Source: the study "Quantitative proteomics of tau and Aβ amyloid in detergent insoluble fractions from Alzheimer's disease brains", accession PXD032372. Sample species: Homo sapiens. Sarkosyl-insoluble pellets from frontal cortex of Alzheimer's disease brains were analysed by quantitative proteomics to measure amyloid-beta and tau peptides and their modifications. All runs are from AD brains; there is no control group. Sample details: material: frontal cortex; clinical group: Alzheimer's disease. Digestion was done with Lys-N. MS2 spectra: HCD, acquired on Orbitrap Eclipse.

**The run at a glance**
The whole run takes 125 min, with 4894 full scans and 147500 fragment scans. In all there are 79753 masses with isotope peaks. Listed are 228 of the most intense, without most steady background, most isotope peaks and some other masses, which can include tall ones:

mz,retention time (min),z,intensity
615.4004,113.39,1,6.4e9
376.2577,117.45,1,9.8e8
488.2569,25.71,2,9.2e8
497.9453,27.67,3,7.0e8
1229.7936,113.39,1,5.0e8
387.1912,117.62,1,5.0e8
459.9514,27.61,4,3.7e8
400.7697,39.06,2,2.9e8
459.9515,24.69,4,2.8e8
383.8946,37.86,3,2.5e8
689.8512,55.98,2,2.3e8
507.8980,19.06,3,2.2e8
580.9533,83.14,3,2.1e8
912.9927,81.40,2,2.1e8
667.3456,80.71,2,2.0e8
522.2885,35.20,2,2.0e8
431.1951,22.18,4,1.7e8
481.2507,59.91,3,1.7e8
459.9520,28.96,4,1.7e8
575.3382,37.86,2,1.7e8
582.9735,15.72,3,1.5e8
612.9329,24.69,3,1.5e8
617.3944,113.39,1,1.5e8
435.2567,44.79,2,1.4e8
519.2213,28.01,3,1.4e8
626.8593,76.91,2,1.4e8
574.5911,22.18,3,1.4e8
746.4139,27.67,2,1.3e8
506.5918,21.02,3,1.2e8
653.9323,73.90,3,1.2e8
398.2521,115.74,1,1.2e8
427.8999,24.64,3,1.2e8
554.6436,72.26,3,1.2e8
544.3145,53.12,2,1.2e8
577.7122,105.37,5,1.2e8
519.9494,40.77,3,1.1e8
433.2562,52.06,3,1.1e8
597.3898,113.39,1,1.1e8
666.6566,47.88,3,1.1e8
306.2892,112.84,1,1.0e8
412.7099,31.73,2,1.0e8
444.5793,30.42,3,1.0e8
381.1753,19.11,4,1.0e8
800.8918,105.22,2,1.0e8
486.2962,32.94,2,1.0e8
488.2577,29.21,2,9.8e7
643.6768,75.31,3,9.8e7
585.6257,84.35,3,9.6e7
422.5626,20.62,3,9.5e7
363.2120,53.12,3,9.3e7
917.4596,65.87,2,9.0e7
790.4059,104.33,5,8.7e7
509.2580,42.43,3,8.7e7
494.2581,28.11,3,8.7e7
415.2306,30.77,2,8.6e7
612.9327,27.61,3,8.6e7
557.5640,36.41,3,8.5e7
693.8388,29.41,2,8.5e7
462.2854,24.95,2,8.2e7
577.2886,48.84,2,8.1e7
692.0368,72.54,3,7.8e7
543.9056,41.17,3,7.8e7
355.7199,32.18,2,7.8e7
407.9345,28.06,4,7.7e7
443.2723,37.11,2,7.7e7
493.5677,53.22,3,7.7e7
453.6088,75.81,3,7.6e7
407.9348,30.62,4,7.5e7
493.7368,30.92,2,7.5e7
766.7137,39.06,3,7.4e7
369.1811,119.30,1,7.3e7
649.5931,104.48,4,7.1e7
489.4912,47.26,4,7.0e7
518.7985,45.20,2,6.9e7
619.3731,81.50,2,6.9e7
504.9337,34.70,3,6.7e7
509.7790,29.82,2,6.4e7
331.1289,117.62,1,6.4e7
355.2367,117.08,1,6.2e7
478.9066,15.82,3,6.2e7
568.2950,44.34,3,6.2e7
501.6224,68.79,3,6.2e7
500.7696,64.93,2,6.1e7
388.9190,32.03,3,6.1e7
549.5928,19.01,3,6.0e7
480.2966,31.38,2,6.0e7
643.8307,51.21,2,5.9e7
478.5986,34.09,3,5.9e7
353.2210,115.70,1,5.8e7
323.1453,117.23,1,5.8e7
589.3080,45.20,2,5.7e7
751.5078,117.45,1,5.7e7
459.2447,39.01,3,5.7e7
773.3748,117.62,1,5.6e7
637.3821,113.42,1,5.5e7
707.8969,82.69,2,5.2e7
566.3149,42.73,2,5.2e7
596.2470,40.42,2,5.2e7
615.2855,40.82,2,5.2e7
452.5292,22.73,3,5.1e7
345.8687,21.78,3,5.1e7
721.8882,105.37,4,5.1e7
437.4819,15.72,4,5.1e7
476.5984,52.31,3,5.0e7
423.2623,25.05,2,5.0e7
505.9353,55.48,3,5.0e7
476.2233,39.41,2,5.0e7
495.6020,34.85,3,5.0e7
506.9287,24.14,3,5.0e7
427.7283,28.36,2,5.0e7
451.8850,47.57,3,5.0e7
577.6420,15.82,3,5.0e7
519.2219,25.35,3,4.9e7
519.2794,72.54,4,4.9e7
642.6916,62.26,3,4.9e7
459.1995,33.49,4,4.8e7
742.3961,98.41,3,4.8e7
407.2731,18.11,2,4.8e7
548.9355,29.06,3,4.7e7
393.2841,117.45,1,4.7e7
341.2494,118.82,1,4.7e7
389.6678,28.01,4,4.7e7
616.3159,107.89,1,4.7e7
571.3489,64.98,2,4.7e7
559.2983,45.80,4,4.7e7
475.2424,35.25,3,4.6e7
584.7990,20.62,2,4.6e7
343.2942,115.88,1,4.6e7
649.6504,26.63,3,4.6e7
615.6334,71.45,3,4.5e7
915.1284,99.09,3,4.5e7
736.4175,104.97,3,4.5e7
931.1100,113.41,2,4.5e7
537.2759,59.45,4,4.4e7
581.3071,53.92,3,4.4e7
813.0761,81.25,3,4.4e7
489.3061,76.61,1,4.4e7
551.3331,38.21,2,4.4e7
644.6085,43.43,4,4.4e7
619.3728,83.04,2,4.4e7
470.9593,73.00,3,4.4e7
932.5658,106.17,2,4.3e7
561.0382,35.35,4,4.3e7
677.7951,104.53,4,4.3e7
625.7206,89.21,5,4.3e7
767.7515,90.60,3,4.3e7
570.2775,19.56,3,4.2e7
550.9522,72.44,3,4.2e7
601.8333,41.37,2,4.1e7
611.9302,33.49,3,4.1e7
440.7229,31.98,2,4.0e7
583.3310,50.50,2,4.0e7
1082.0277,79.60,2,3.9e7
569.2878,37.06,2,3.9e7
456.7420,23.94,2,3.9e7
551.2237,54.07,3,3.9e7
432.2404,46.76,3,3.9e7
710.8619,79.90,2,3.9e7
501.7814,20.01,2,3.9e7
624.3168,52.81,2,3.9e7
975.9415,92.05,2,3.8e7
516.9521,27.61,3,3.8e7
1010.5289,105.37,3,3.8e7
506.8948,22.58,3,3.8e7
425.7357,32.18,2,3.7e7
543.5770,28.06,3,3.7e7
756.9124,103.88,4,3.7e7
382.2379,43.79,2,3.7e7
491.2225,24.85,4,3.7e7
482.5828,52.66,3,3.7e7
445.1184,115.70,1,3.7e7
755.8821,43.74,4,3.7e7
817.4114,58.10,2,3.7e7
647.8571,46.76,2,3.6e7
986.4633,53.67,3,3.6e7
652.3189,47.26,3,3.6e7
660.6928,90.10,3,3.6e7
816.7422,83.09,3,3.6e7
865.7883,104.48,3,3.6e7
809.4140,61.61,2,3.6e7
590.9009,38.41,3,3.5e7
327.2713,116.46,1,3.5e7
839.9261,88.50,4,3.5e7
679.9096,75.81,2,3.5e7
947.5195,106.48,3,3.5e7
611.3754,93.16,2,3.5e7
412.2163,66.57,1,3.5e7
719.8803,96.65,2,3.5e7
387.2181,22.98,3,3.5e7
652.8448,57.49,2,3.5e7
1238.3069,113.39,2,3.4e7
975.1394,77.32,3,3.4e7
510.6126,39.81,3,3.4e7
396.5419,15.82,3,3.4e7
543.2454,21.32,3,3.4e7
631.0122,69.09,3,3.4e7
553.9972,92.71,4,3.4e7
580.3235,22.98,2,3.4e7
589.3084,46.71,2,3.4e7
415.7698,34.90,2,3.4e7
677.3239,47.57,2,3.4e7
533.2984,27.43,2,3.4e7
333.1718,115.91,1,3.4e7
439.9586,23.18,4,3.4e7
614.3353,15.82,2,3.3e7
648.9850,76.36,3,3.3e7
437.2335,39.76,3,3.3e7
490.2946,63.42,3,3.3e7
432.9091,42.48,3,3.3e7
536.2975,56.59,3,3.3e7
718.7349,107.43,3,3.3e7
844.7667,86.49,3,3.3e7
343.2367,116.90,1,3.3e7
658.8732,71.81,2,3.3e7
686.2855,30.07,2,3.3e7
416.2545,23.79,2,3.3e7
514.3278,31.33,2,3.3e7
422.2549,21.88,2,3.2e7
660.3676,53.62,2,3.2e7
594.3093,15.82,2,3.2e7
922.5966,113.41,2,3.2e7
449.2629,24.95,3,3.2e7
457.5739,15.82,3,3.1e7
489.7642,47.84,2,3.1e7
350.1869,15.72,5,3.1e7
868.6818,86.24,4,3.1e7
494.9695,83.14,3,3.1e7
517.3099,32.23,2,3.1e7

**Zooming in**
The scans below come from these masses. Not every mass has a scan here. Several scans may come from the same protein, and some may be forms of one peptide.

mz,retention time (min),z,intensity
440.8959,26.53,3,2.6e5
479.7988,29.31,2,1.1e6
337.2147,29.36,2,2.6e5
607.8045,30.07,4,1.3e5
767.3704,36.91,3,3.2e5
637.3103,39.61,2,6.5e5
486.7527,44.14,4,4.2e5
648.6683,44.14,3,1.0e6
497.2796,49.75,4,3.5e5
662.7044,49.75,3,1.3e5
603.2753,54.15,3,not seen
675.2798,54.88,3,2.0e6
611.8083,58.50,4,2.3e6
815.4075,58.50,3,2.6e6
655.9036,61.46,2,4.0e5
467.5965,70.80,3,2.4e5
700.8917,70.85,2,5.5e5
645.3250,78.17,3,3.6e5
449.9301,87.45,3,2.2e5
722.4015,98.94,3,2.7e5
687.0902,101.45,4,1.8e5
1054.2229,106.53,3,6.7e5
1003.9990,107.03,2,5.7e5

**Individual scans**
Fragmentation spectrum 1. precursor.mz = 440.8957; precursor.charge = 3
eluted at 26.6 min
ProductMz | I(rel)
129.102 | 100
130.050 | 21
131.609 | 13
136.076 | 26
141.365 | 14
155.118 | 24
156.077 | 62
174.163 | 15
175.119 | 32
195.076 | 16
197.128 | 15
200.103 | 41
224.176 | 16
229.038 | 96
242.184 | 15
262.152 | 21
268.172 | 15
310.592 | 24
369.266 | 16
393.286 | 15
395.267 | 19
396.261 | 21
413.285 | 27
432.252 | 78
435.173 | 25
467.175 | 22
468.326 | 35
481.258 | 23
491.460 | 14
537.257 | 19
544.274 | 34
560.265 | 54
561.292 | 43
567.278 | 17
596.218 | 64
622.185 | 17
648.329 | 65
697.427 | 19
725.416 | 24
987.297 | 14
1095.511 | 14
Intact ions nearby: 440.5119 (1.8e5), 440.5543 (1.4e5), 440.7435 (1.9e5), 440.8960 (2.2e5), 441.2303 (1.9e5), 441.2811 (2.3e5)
Fragment ions:
175.119 → y1
262.152 → y2
432.252 → y4
544.274 → y5-NH3
560.265 → b5
561.292 → y5
648.329 → y6
Putative IDs: {"KSTQDLSEGISR": 0.99}
Protein: A-kinase anchor protein 5 (AKAP5, P24588)

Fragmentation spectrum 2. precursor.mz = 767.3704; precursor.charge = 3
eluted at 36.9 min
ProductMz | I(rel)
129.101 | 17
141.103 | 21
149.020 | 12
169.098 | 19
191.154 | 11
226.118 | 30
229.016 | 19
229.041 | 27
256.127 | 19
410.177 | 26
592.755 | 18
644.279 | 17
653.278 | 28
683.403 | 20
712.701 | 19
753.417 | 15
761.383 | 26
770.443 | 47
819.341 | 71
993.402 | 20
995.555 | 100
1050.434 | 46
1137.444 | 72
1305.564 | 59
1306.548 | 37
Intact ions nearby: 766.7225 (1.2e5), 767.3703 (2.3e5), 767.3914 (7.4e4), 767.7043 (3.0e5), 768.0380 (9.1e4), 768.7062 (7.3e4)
Fragment ions:
141.103 → internal PA-CO
169.098 → internal PA
226.118 → internal PQ
256.127 → internal PAS
410.177 → y7²⁺
644.279 → y13-H2O²⁺
653.278 → y13²⁺
683.403 → b7
753.417 → b8-NH3
761.383 → p-H2O³⁺
770.443 → b8
819.341 → y7
993.402 → y9
995.555 → b10
1050.434 → y10
1137.444 → y11
1305.564 → y13
Putative IDs: {"KLIAGAESPQPASGSSPSEEDRS": 0.90}
Protein: Protein kinase C epsilon type (PRKCE, Q02156)

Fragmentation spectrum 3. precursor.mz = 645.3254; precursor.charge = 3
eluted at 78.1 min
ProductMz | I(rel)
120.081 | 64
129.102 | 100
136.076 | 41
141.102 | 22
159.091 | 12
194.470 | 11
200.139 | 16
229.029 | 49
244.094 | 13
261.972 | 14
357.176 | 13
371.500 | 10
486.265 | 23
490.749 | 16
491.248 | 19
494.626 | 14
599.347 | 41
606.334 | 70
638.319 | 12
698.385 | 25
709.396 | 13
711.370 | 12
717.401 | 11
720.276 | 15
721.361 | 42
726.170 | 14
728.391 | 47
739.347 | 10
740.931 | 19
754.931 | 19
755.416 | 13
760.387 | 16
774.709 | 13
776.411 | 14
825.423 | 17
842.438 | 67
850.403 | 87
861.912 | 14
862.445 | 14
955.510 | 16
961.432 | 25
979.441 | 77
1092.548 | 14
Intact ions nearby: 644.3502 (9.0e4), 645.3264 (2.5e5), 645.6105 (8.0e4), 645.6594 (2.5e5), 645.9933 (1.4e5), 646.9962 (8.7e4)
Fragment ions:
120.081 → b3-H2O²⁺
200.139 → b2
244.094 → internal EN
357.176 → internal IEN
486.265 → b5
599.347 → b6
606.334 → y5
711.370 → b7-NH3
721.361 → y6
728.391 → b7
825.423 → b8-NH3
842.438 → b8
850.403 → y7
955.510 → b9
961.432 → y8-H2O
979.441 → y8
1092.548 → y9
Putative IDs: {"KAGTQIENIEEDFRNGL": 0.99}
Protein: Alpha-actinin-2 (ACTN2, P35609) (or a close relative)

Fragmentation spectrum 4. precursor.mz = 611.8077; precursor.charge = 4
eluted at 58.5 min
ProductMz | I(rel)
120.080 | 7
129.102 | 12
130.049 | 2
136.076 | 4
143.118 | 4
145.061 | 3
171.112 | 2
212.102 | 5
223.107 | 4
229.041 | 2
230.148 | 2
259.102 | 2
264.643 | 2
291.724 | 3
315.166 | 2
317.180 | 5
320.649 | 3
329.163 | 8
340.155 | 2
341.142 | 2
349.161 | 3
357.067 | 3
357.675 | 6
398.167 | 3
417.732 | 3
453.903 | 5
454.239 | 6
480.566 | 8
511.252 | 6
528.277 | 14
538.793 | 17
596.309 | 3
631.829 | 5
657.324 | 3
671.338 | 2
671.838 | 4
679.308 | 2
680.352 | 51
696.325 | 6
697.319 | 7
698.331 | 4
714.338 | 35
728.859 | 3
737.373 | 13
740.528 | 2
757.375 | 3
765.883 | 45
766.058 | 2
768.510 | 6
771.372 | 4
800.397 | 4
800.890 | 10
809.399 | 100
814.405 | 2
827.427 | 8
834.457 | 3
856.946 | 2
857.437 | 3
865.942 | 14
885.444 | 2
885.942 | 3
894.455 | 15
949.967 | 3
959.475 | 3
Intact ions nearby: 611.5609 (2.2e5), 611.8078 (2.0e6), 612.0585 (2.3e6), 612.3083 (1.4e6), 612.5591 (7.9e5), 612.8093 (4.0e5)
Fragment ions:
120.080 → F immonium
143.118 → internal GL-CO
145.061 → internal SG
171.112 → internal GL
212.102 → internal PN
223.107 → y2
230.148 → b2
259.102 → internal SGN
264.643 → b5²⁺
315.166 → internal GLSG
317.180 → b3
320.649 → b6-NH3²⁺
329.163 → b6²⁺
341.142 → internal PNE
349.161 → b7-NH3²⁺
357.675 → b7²⁺
398.167 → internal PNEG
417.732 → y7²⁺
453.903 → y12³⁺
454.239 → y12³⁺+i
511.252 → b5-NH3
528.277 → b5
538.793 → y9²⁺
596.309 → y10²⁺
631.829 → y11²⁺
657.324 → b6
671.838 → y12-NH3²⁺
680.352 → y12²⁺
696.325 → b7-H2O
697.319 → b7-NH3
714.338 → b7
728.859 → y13-NH3²⁺
737.373 → y13²⁺
757.375 → y14-NH3²⁺
765.883 → y14²⁺
800.397 → y15-H2O²⁺
800.890 → y15-NH3²⁺
809.399 → y15²⁺
827.427 → b8
834.457 → y7
856.946 → y16-H2O²⁺
857.437 → y16-NH3²⁺
865.942 → y16²⁺
885.444 → y17-H2O²⁺
885.942 → y17-NH3²⁺
894.455 → y17²⁺
949.967 → y18-H2O²⁺
Putative IDs: {"KTSPNEGLSGNPADLERREAVFG": 0.99}
Protein: Plasma membrane calcium-transporting ATPase 1 (ATP2B1, P20020)

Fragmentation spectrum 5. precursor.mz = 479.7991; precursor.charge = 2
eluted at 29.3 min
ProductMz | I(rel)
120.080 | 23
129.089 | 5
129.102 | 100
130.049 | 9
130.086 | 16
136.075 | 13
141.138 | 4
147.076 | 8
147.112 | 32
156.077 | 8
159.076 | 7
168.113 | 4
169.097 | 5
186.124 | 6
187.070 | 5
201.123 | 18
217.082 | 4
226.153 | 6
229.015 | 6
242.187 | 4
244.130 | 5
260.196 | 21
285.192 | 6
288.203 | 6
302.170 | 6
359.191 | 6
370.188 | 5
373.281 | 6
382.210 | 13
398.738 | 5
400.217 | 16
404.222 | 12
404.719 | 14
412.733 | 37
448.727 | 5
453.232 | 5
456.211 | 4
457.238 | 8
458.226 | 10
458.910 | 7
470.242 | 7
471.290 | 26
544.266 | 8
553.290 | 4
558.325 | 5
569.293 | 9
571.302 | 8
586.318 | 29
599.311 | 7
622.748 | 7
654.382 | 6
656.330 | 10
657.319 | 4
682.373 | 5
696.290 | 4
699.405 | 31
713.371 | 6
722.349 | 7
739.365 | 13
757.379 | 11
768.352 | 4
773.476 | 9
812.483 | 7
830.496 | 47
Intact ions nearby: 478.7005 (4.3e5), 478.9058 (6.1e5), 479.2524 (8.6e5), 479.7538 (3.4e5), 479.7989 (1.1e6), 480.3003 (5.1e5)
Fragment ions:
129.102 → y1-H2O
130.086 → y1-NH3
147.112 → y1
168.113 → b2-H2O
169.097 → b2-NH3
186.124 → b2
242.187 → y2-H2O
260.196 → y2
373.281 → y3
456.211 → b5-NH3
471.290 → p-NH3²⁺
558.325 → a6
569.293 → b6-NH3
586.318 → b6
682.373 → b7-NH3
699.405 → b7
773.476 → y7
812.483 → b8
830.496 → y8
Putative IDs: {"KGASEIILK": 0.60, "KGASEILLK": 0.40}
Protein: Plasma membrane calcium-transporting ATPase 1 (ATP2B1, P20020) (or a close relative)

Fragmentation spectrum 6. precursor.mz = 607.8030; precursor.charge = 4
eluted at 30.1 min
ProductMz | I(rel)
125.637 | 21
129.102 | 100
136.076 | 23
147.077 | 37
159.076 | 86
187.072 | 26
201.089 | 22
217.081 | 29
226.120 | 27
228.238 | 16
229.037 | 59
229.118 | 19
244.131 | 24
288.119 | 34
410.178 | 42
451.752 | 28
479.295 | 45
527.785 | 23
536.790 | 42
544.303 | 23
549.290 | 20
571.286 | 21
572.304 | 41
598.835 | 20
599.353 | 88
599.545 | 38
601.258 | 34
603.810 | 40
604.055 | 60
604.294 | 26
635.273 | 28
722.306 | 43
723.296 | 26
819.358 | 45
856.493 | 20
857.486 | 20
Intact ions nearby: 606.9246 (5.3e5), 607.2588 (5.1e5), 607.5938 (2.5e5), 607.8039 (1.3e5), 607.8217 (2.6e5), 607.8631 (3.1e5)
Fragment ions:
129.102 → b2²⁺
410.178 → y7²⁺
635.273 → y5
722.306 → y6
819.358 → y7
Putative IDs: {"KKLIAGAESPQPASGSSPSEEDRS": 0.60}
Protein: Protein kinase C epsilon type (PRKCE, Q02156), if the peptide is right

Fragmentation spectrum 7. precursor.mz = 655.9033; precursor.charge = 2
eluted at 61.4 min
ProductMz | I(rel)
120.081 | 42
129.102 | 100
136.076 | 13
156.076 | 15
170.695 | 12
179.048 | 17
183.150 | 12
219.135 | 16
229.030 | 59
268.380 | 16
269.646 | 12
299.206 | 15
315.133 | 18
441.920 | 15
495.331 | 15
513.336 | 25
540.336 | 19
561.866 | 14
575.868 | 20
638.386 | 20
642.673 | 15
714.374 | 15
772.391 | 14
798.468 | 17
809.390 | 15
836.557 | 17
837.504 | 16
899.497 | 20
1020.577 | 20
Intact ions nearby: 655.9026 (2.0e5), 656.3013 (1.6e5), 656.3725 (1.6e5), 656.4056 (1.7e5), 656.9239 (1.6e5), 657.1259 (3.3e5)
Fragment ions:
299.206 → b3
495.331 → b5-H2O
513.336 → b5
638.386 → internal PIIKDA
798.468 → y8
836.557 → b8
Putative IDs: {"KGLLTPIIKDAAA": 0.90}
Protein: Pyruvate dehydrogenase protein X component, mitochondrial (PDHX, O00330)

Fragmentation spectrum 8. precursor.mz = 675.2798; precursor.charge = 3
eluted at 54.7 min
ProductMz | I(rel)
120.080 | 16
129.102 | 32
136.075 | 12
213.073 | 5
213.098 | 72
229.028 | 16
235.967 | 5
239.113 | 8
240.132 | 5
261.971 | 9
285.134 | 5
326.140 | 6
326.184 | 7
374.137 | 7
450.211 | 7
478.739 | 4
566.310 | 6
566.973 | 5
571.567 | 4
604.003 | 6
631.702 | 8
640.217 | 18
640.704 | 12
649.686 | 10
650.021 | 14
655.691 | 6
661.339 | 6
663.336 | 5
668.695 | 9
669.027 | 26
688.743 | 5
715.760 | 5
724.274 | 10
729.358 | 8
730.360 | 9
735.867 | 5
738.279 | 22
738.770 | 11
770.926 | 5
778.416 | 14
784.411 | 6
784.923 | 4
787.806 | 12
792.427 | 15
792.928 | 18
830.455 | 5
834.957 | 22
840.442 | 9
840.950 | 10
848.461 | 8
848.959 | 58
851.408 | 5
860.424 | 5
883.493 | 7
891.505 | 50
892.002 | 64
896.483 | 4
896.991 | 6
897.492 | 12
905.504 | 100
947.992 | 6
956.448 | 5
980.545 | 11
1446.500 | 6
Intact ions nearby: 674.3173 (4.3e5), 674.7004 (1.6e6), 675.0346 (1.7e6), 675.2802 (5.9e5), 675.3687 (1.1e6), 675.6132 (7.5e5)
Fragment ions: no assignments
Putative IDs: unidentified

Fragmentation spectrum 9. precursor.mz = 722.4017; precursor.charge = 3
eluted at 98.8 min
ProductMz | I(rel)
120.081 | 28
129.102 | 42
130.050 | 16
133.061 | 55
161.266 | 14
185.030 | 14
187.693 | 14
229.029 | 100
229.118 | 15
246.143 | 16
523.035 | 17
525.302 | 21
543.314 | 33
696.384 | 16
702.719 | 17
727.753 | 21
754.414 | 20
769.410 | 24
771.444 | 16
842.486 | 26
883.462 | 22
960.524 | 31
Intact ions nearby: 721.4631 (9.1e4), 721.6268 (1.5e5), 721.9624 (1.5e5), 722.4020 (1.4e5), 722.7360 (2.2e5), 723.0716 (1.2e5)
Fragment ions:
133.061 → y1
229.118 → y2-NH3
246.143 → y2
525.302 → b5-H2O
543.314 → b5
754.414 → y7-NH3
769.410 → b7
771.444 → y7
842.486 → y8
960.524 → b18²⁺
Putative IDs: {"KAETLPEIEAQLAQRVAALN": 0.90}
Protein: Liprin-alpha-3 (PPFIA3, O75145)

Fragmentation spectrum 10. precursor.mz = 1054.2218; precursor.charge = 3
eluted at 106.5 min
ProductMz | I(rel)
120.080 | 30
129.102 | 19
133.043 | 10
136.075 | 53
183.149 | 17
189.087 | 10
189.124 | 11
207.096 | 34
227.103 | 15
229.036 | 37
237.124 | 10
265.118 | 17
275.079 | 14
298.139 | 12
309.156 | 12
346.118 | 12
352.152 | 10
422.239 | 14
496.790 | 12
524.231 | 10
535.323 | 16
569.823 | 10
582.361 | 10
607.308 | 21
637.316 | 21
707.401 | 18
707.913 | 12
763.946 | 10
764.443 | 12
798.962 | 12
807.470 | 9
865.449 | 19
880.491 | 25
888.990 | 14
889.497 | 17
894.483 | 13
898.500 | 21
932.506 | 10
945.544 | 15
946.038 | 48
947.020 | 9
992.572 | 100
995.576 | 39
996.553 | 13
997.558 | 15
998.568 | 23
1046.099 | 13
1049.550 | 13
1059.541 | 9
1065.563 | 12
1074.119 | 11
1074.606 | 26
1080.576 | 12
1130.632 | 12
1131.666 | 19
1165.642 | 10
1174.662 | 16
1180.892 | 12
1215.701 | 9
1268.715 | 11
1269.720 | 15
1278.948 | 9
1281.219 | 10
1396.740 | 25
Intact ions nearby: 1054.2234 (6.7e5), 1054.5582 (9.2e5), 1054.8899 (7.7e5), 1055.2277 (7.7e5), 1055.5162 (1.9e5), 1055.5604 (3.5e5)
Fragment ions:
129.102 → b2²⁺
133.043 → C(cam) immonium
136.075 → Y immonium
189.087 → y2-H2O
207.096 → y2
298.139 → internal PEA
309.156 → internal PPN
346.118 → internal NC[+57.0215]A
352.152 → y3-H2O
422.239 → internal IPPN
496.790 → b9²⁺
524.231 → internal PEPEA
535.323 → internal PPNIL
582.361 → b5
637.316 → internal PEPEAI
707.401 → b13²⁺
763.946 → b14²⁺
764.443 → b14²⁺+i
798.962 → b15-NH3²⁺
807.470 → b15²⁺
880.491 → b16-NH3²⁺
888.990 → b16²⁺
889.497 → b16²⁺+i
945.544 → b17²⁺
992.572 → b9
1074.119 → b20²⁺
1130.632 → b21²⁺
1165.642 → b22-NH3²⁺
Putative IDs: {"KKVPEPEAIPPNILSYLVTGISVNC[+57.0215]AYTS": 0.90}
Protein: Plasma membrane calcium-transporting ATPase 1 (ATP2B1, P20020)

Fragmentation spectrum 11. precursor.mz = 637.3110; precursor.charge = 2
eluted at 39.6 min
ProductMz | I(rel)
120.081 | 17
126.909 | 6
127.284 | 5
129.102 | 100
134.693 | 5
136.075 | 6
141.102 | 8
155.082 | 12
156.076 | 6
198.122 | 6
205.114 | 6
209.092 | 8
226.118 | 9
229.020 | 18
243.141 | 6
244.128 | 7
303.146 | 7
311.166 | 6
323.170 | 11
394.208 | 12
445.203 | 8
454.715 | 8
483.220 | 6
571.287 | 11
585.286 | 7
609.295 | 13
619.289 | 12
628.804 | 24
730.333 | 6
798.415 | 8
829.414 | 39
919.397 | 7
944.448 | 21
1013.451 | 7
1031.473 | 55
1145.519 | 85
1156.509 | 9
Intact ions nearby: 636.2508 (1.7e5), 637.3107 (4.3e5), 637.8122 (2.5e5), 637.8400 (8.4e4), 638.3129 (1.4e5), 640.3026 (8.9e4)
Fragment ions:
120.081 → F immonium
136.075 → Y immonium
226.118 → b2-NH3
243.141 → b2
445.203 → b4
454.715 → b8²⁺
628.804 → p-NH3²⁺
829.414 → y7
944.448 → y8
1013.451 → y9-H2O
1031.473 → y9
1145.519 → y10
Putative IDs: {"KNSDGSYRIFS": 0.99}
Protein: Plasma membrane calcium-transporting ATPase 1 (ATP2B1, P20020)

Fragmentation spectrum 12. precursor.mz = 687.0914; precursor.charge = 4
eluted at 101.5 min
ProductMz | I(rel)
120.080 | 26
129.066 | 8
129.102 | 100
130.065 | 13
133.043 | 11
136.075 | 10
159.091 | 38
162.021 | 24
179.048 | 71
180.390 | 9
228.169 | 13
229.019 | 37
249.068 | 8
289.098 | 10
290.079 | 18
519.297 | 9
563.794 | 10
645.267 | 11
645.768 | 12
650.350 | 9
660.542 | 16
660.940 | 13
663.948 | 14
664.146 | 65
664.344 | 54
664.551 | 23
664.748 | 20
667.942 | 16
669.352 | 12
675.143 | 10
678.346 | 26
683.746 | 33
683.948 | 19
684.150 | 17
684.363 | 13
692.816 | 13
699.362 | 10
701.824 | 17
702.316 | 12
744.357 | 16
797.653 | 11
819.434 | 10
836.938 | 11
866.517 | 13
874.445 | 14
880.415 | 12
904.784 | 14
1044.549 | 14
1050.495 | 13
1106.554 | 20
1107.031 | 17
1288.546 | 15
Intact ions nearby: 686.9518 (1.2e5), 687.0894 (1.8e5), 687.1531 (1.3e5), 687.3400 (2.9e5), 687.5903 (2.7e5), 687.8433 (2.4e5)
Fragment ions:
120.080 → F immonium
133.043 → C(cam) immonium
159.091 → W immonium
179.048 → y1
228.169 → b2
290.079 → y2-NH3
645.267 → b11²⁺
645.768 → b11²⁺+i
692.816 → b12-H2O²⁺
701.824 → b12²⁺
744.357 → y6-NH3
874.445 → y7
1044.549 → y9
Putative IDs: {"KVPTFC[+57.0215]DHC[+57.0215]GSLLWGLLRQGLQC[+57.0215]": 0.90}
Protein: Protein kinase C epsilon type (PRKCE, Q02156)

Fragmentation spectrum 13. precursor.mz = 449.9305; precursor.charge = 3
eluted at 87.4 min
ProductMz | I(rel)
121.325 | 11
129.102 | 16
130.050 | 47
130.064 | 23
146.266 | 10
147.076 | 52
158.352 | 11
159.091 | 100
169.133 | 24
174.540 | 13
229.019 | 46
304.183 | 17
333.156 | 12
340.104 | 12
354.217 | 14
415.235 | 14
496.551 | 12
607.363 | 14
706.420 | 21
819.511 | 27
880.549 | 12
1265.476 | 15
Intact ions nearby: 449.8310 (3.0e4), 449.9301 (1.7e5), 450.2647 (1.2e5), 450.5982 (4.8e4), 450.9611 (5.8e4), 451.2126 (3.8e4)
Fragment ions:
130.050 → y1-NH3
147.076 → y1
159.091 → W immonium
304.183 → b5²⁺
333.156 → y2
607.363 → b5
706.420 → b6
819.511 → b7
Putative IDs: {"KLDLHVIPVWQ": 0.99}
Protein: Neuroendocrine convertase 1 (PCSK1, P29120)

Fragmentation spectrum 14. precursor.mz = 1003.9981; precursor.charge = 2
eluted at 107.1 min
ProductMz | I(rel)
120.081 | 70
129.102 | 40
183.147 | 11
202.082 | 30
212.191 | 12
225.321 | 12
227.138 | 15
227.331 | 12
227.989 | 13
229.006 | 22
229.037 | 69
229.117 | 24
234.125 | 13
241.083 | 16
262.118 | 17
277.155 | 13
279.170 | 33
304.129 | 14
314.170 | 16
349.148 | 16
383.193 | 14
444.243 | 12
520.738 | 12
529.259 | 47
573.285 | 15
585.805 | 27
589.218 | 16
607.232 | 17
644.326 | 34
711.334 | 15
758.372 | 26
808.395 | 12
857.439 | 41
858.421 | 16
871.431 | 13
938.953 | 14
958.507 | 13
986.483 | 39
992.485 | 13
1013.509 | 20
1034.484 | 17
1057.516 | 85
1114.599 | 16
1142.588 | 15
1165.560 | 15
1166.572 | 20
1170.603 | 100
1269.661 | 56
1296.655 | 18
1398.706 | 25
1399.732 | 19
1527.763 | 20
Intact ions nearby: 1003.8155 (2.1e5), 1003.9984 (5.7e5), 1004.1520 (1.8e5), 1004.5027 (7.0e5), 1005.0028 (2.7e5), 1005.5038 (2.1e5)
Fragment ions:
120.081 → F immonium
202.082 → internal SN
229.117 → internal DL
234.125 → internal NF-CO
262.118 → internal NF
279.170 → y2
314.170 → internal LEA
349.148 → internal SNF
444.243 → b4
520.738 → b10-NH3²⁺
529.259 → b10²⁺
573.285 → b5
585.805 → b11²⁺
644.326 → b6
758.372 → b7
857.439 → b8
986.483 → b9
1057.516 → b10
1170.603 → b11
1269.661 → b12
1398.706 → b13
1527.763 → b14
Putative IDs: {"KSDLEANVEALVEESNFL": 0.99}

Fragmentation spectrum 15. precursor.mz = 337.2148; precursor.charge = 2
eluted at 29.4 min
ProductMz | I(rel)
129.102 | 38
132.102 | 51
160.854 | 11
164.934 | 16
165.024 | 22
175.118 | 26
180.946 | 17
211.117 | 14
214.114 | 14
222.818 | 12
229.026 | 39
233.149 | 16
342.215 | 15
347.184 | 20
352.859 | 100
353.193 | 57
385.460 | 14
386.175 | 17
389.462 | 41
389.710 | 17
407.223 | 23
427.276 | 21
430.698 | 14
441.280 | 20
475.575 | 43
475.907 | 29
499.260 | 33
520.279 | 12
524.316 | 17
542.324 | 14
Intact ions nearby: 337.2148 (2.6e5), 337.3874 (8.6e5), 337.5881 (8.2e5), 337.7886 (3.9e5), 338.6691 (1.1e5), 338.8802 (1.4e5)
Fragment ions:
132.102 → y1
233.149 → y2
342.215 → b4
441.280 → b5
524.316 → b6-H2O
542.324 → b6
Putative IDs: {"KAAAVTL": 0.60}
Protein: Pyruvate dehydrogenase protein X component, mitochondrial (PDHX, O00330), if the peptide is right

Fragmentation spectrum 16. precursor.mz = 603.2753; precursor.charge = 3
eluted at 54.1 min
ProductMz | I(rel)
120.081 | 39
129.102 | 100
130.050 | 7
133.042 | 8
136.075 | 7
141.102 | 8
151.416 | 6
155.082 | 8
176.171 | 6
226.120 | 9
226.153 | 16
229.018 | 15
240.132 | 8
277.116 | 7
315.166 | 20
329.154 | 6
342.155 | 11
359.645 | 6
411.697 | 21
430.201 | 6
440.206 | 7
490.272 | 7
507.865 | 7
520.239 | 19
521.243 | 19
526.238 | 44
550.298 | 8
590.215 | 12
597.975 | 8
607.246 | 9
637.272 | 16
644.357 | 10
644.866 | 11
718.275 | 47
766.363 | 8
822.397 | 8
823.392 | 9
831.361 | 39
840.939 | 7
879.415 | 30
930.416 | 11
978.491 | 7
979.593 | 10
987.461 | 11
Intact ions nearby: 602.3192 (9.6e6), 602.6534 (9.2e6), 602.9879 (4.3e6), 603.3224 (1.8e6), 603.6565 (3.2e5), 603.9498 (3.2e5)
Fragment ions: no assignments
Putative IDs: no reliable match

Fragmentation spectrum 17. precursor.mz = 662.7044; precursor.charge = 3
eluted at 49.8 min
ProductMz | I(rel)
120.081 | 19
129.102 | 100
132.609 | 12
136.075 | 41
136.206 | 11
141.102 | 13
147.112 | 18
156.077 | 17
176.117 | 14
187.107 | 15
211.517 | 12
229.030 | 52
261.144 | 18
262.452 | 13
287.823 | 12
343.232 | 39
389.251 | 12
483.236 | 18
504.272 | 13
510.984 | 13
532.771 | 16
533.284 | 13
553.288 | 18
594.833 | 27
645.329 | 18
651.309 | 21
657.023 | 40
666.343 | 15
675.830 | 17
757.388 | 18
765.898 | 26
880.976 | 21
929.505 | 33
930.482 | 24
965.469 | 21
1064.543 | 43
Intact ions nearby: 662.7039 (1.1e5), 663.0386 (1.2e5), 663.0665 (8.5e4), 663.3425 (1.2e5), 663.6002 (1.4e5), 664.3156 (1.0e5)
Fragment ions:
129.102 → y1-H2O
147.112 → y1
343.232 → y3
553.288 → b10²⁺
657.023 → p-NH3³⁺
757.388 → b14-NH3²⁺
765.898 → b14²⁺
880.976 → y16²⁺
929.505 → y17²⁺
Putative IDs: {"KPSEPRPSPEPQISIPVK": 0.90}
Protein: Pyruvate dehydrogenase protein X component, mitochondrial (PDHX, O00330)

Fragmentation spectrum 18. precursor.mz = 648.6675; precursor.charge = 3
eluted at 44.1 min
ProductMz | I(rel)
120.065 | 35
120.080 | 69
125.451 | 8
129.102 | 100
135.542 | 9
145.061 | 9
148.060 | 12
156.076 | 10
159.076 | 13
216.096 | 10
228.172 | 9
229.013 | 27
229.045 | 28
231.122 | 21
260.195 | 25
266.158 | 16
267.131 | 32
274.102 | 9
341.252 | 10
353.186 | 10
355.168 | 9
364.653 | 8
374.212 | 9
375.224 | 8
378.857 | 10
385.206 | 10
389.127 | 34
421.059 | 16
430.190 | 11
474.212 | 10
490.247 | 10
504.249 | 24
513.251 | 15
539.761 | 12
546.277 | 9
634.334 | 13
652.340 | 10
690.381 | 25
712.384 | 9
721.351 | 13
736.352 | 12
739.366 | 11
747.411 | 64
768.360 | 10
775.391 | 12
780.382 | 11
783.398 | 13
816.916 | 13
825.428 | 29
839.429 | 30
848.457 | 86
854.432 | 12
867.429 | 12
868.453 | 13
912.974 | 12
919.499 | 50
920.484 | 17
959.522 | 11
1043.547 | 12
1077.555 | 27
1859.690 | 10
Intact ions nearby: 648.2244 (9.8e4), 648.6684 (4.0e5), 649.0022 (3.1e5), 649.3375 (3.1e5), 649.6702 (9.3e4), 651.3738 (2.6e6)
Fragment ions:
120.065 → y1
120.080 → F immonium
159.076 → internal AS
216.096 → internal SQ
266.158 → b2
267.131 → y2
274.102 → internal DAS
353.186 → b3
374.212 → y7²⁺
504.249 → b10-H2O²⁺
513.251 → b10²⁺
539.761 → b11-H2O²⁺
634.334 → b6-H2O
652.340 → b6
690.381 → y6
721.351 → b7-H2O
739.366 → b7
747.411 → y7
839.429 → b17²⁺
848.457 → y8
867.429 → b8
912.974 → b18²⁺
919.499 → y9
1077.555 → y11
Putative IDs: {"KHSLDASQGTATGPRGIFT": 0.99}
Protein: Pyruvate dehydrogenase protein X component, mitochondrial (PDHX, O00330)

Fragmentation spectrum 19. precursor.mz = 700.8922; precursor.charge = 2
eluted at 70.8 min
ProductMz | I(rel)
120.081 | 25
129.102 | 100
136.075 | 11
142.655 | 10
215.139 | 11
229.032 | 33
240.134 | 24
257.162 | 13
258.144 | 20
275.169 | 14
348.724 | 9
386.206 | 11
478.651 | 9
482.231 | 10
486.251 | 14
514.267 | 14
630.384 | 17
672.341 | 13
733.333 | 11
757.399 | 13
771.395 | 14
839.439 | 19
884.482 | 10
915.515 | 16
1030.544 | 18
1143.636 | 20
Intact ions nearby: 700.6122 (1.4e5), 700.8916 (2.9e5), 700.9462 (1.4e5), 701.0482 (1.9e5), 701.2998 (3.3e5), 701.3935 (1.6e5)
Fragment ions:
129.102 → y1-H2O
240.134 → b2-H2O
258.144 → b2
275.169 → y2
386.206 → b6²⁺
486.251 → b4
630.384 → y5
672.341 → b5
771.395 → b6
884.482 → b7
915.515 → y7
1030.544 → y8
1143.636 → y9
Putative IDs: {"KEIDWVLLEQK": 0.99}
Protein: Protein kinase C epsilon type (PRKCE, Q02156)

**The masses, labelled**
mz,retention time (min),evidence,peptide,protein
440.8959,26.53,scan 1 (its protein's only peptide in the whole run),KSTQDLSEGISR,AKAP5 (rests on one peptide)
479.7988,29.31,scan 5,KGASEIILK (I or L uncertain),ATP2B1 (or a close relative)
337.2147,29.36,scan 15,KAAAVTL (uncertain),"PDHX, if the peptide is right"
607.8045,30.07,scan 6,KKLIAGAESPQPASGSSPSEEDRS (uncertain),"PRKCE, if the peptide is right"
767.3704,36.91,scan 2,KLIAGAESPQPASGSSPSEEDRS,PRKCE
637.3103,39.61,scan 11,KNSDGSYRIFS,ATP2B1
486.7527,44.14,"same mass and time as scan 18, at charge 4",KHSLDASQGTATGPRGIFT,PDHX
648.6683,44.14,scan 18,KHSLDASQGTATGPRGIFT,PDHX
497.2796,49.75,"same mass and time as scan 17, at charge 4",KPSEPRPSPEPQISIPVK,PDHX
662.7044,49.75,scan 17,KPSEPRPSPEPQISIPVK,PDHX
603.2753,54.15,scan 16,unassigned,-
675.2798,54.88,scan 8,unassigned,-
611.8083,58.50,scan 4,KTSPNEGLSGNPADLERREAVFG,ATP2B1
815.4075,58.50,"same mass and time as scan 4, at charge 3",KTSPNEGLSGNPADLERREAVFG,ATP2B1
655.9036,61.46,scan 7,KGLLTPIIKDAAA,PDHX
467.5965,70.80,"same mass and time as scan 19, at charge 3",KEIDWVLLEQK,PRKCE
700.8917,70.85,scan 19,KEIDWVLLEQK,PRKCE
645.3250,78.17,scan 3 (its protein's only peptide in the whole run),KAGTQIENIEEDFRNGL,ACTN2 (or a close relative) (rests on one peptide)
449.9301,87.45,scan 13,KLDLHVIPVWQ,PCSK1
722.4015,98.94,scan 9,KAETLPEIEAQLAQRVAALN,PPFIA3
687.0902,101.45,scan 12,KVPTFC[+57.0215]DHC[+57.0215]GSLLWGLLRQGLQC[+57.0215],PRKCE
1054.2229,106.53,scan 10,KKVPEPEAIPPNILSYLVTGISVNC[+57.0215]AYTS,ATP2B1
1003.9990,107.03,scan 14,KSDLEANVEALVEESNFL,-

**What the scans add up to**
- Scans 2, 12 and 19: 3 peptides of Protein kinase C epsilon type (PRKCE, Q02156). These scans cover residues 251-273, 322-344 and 669-679 of its 737 residues. Scan 6 may belong here too.
- Scans 4, 5, 10 and 11: 4 peptides of Plasma membrane calcium-transporting ATPase 1 (ATP2B1, P20020). These scans cover residues 64-86, 498-526 and 590-609 of its 1220 residues. 1 of the peptides could also come from a close relative.
- Scans 7, 17 and 18: 3 peptides of Pyruvate dehydrogenase protein X component, mitochondrial (PDHX, O00330). These scans cover residues 155-172, 194-212 and 371-383 of its 501 residues. Scan 15 may belong here too.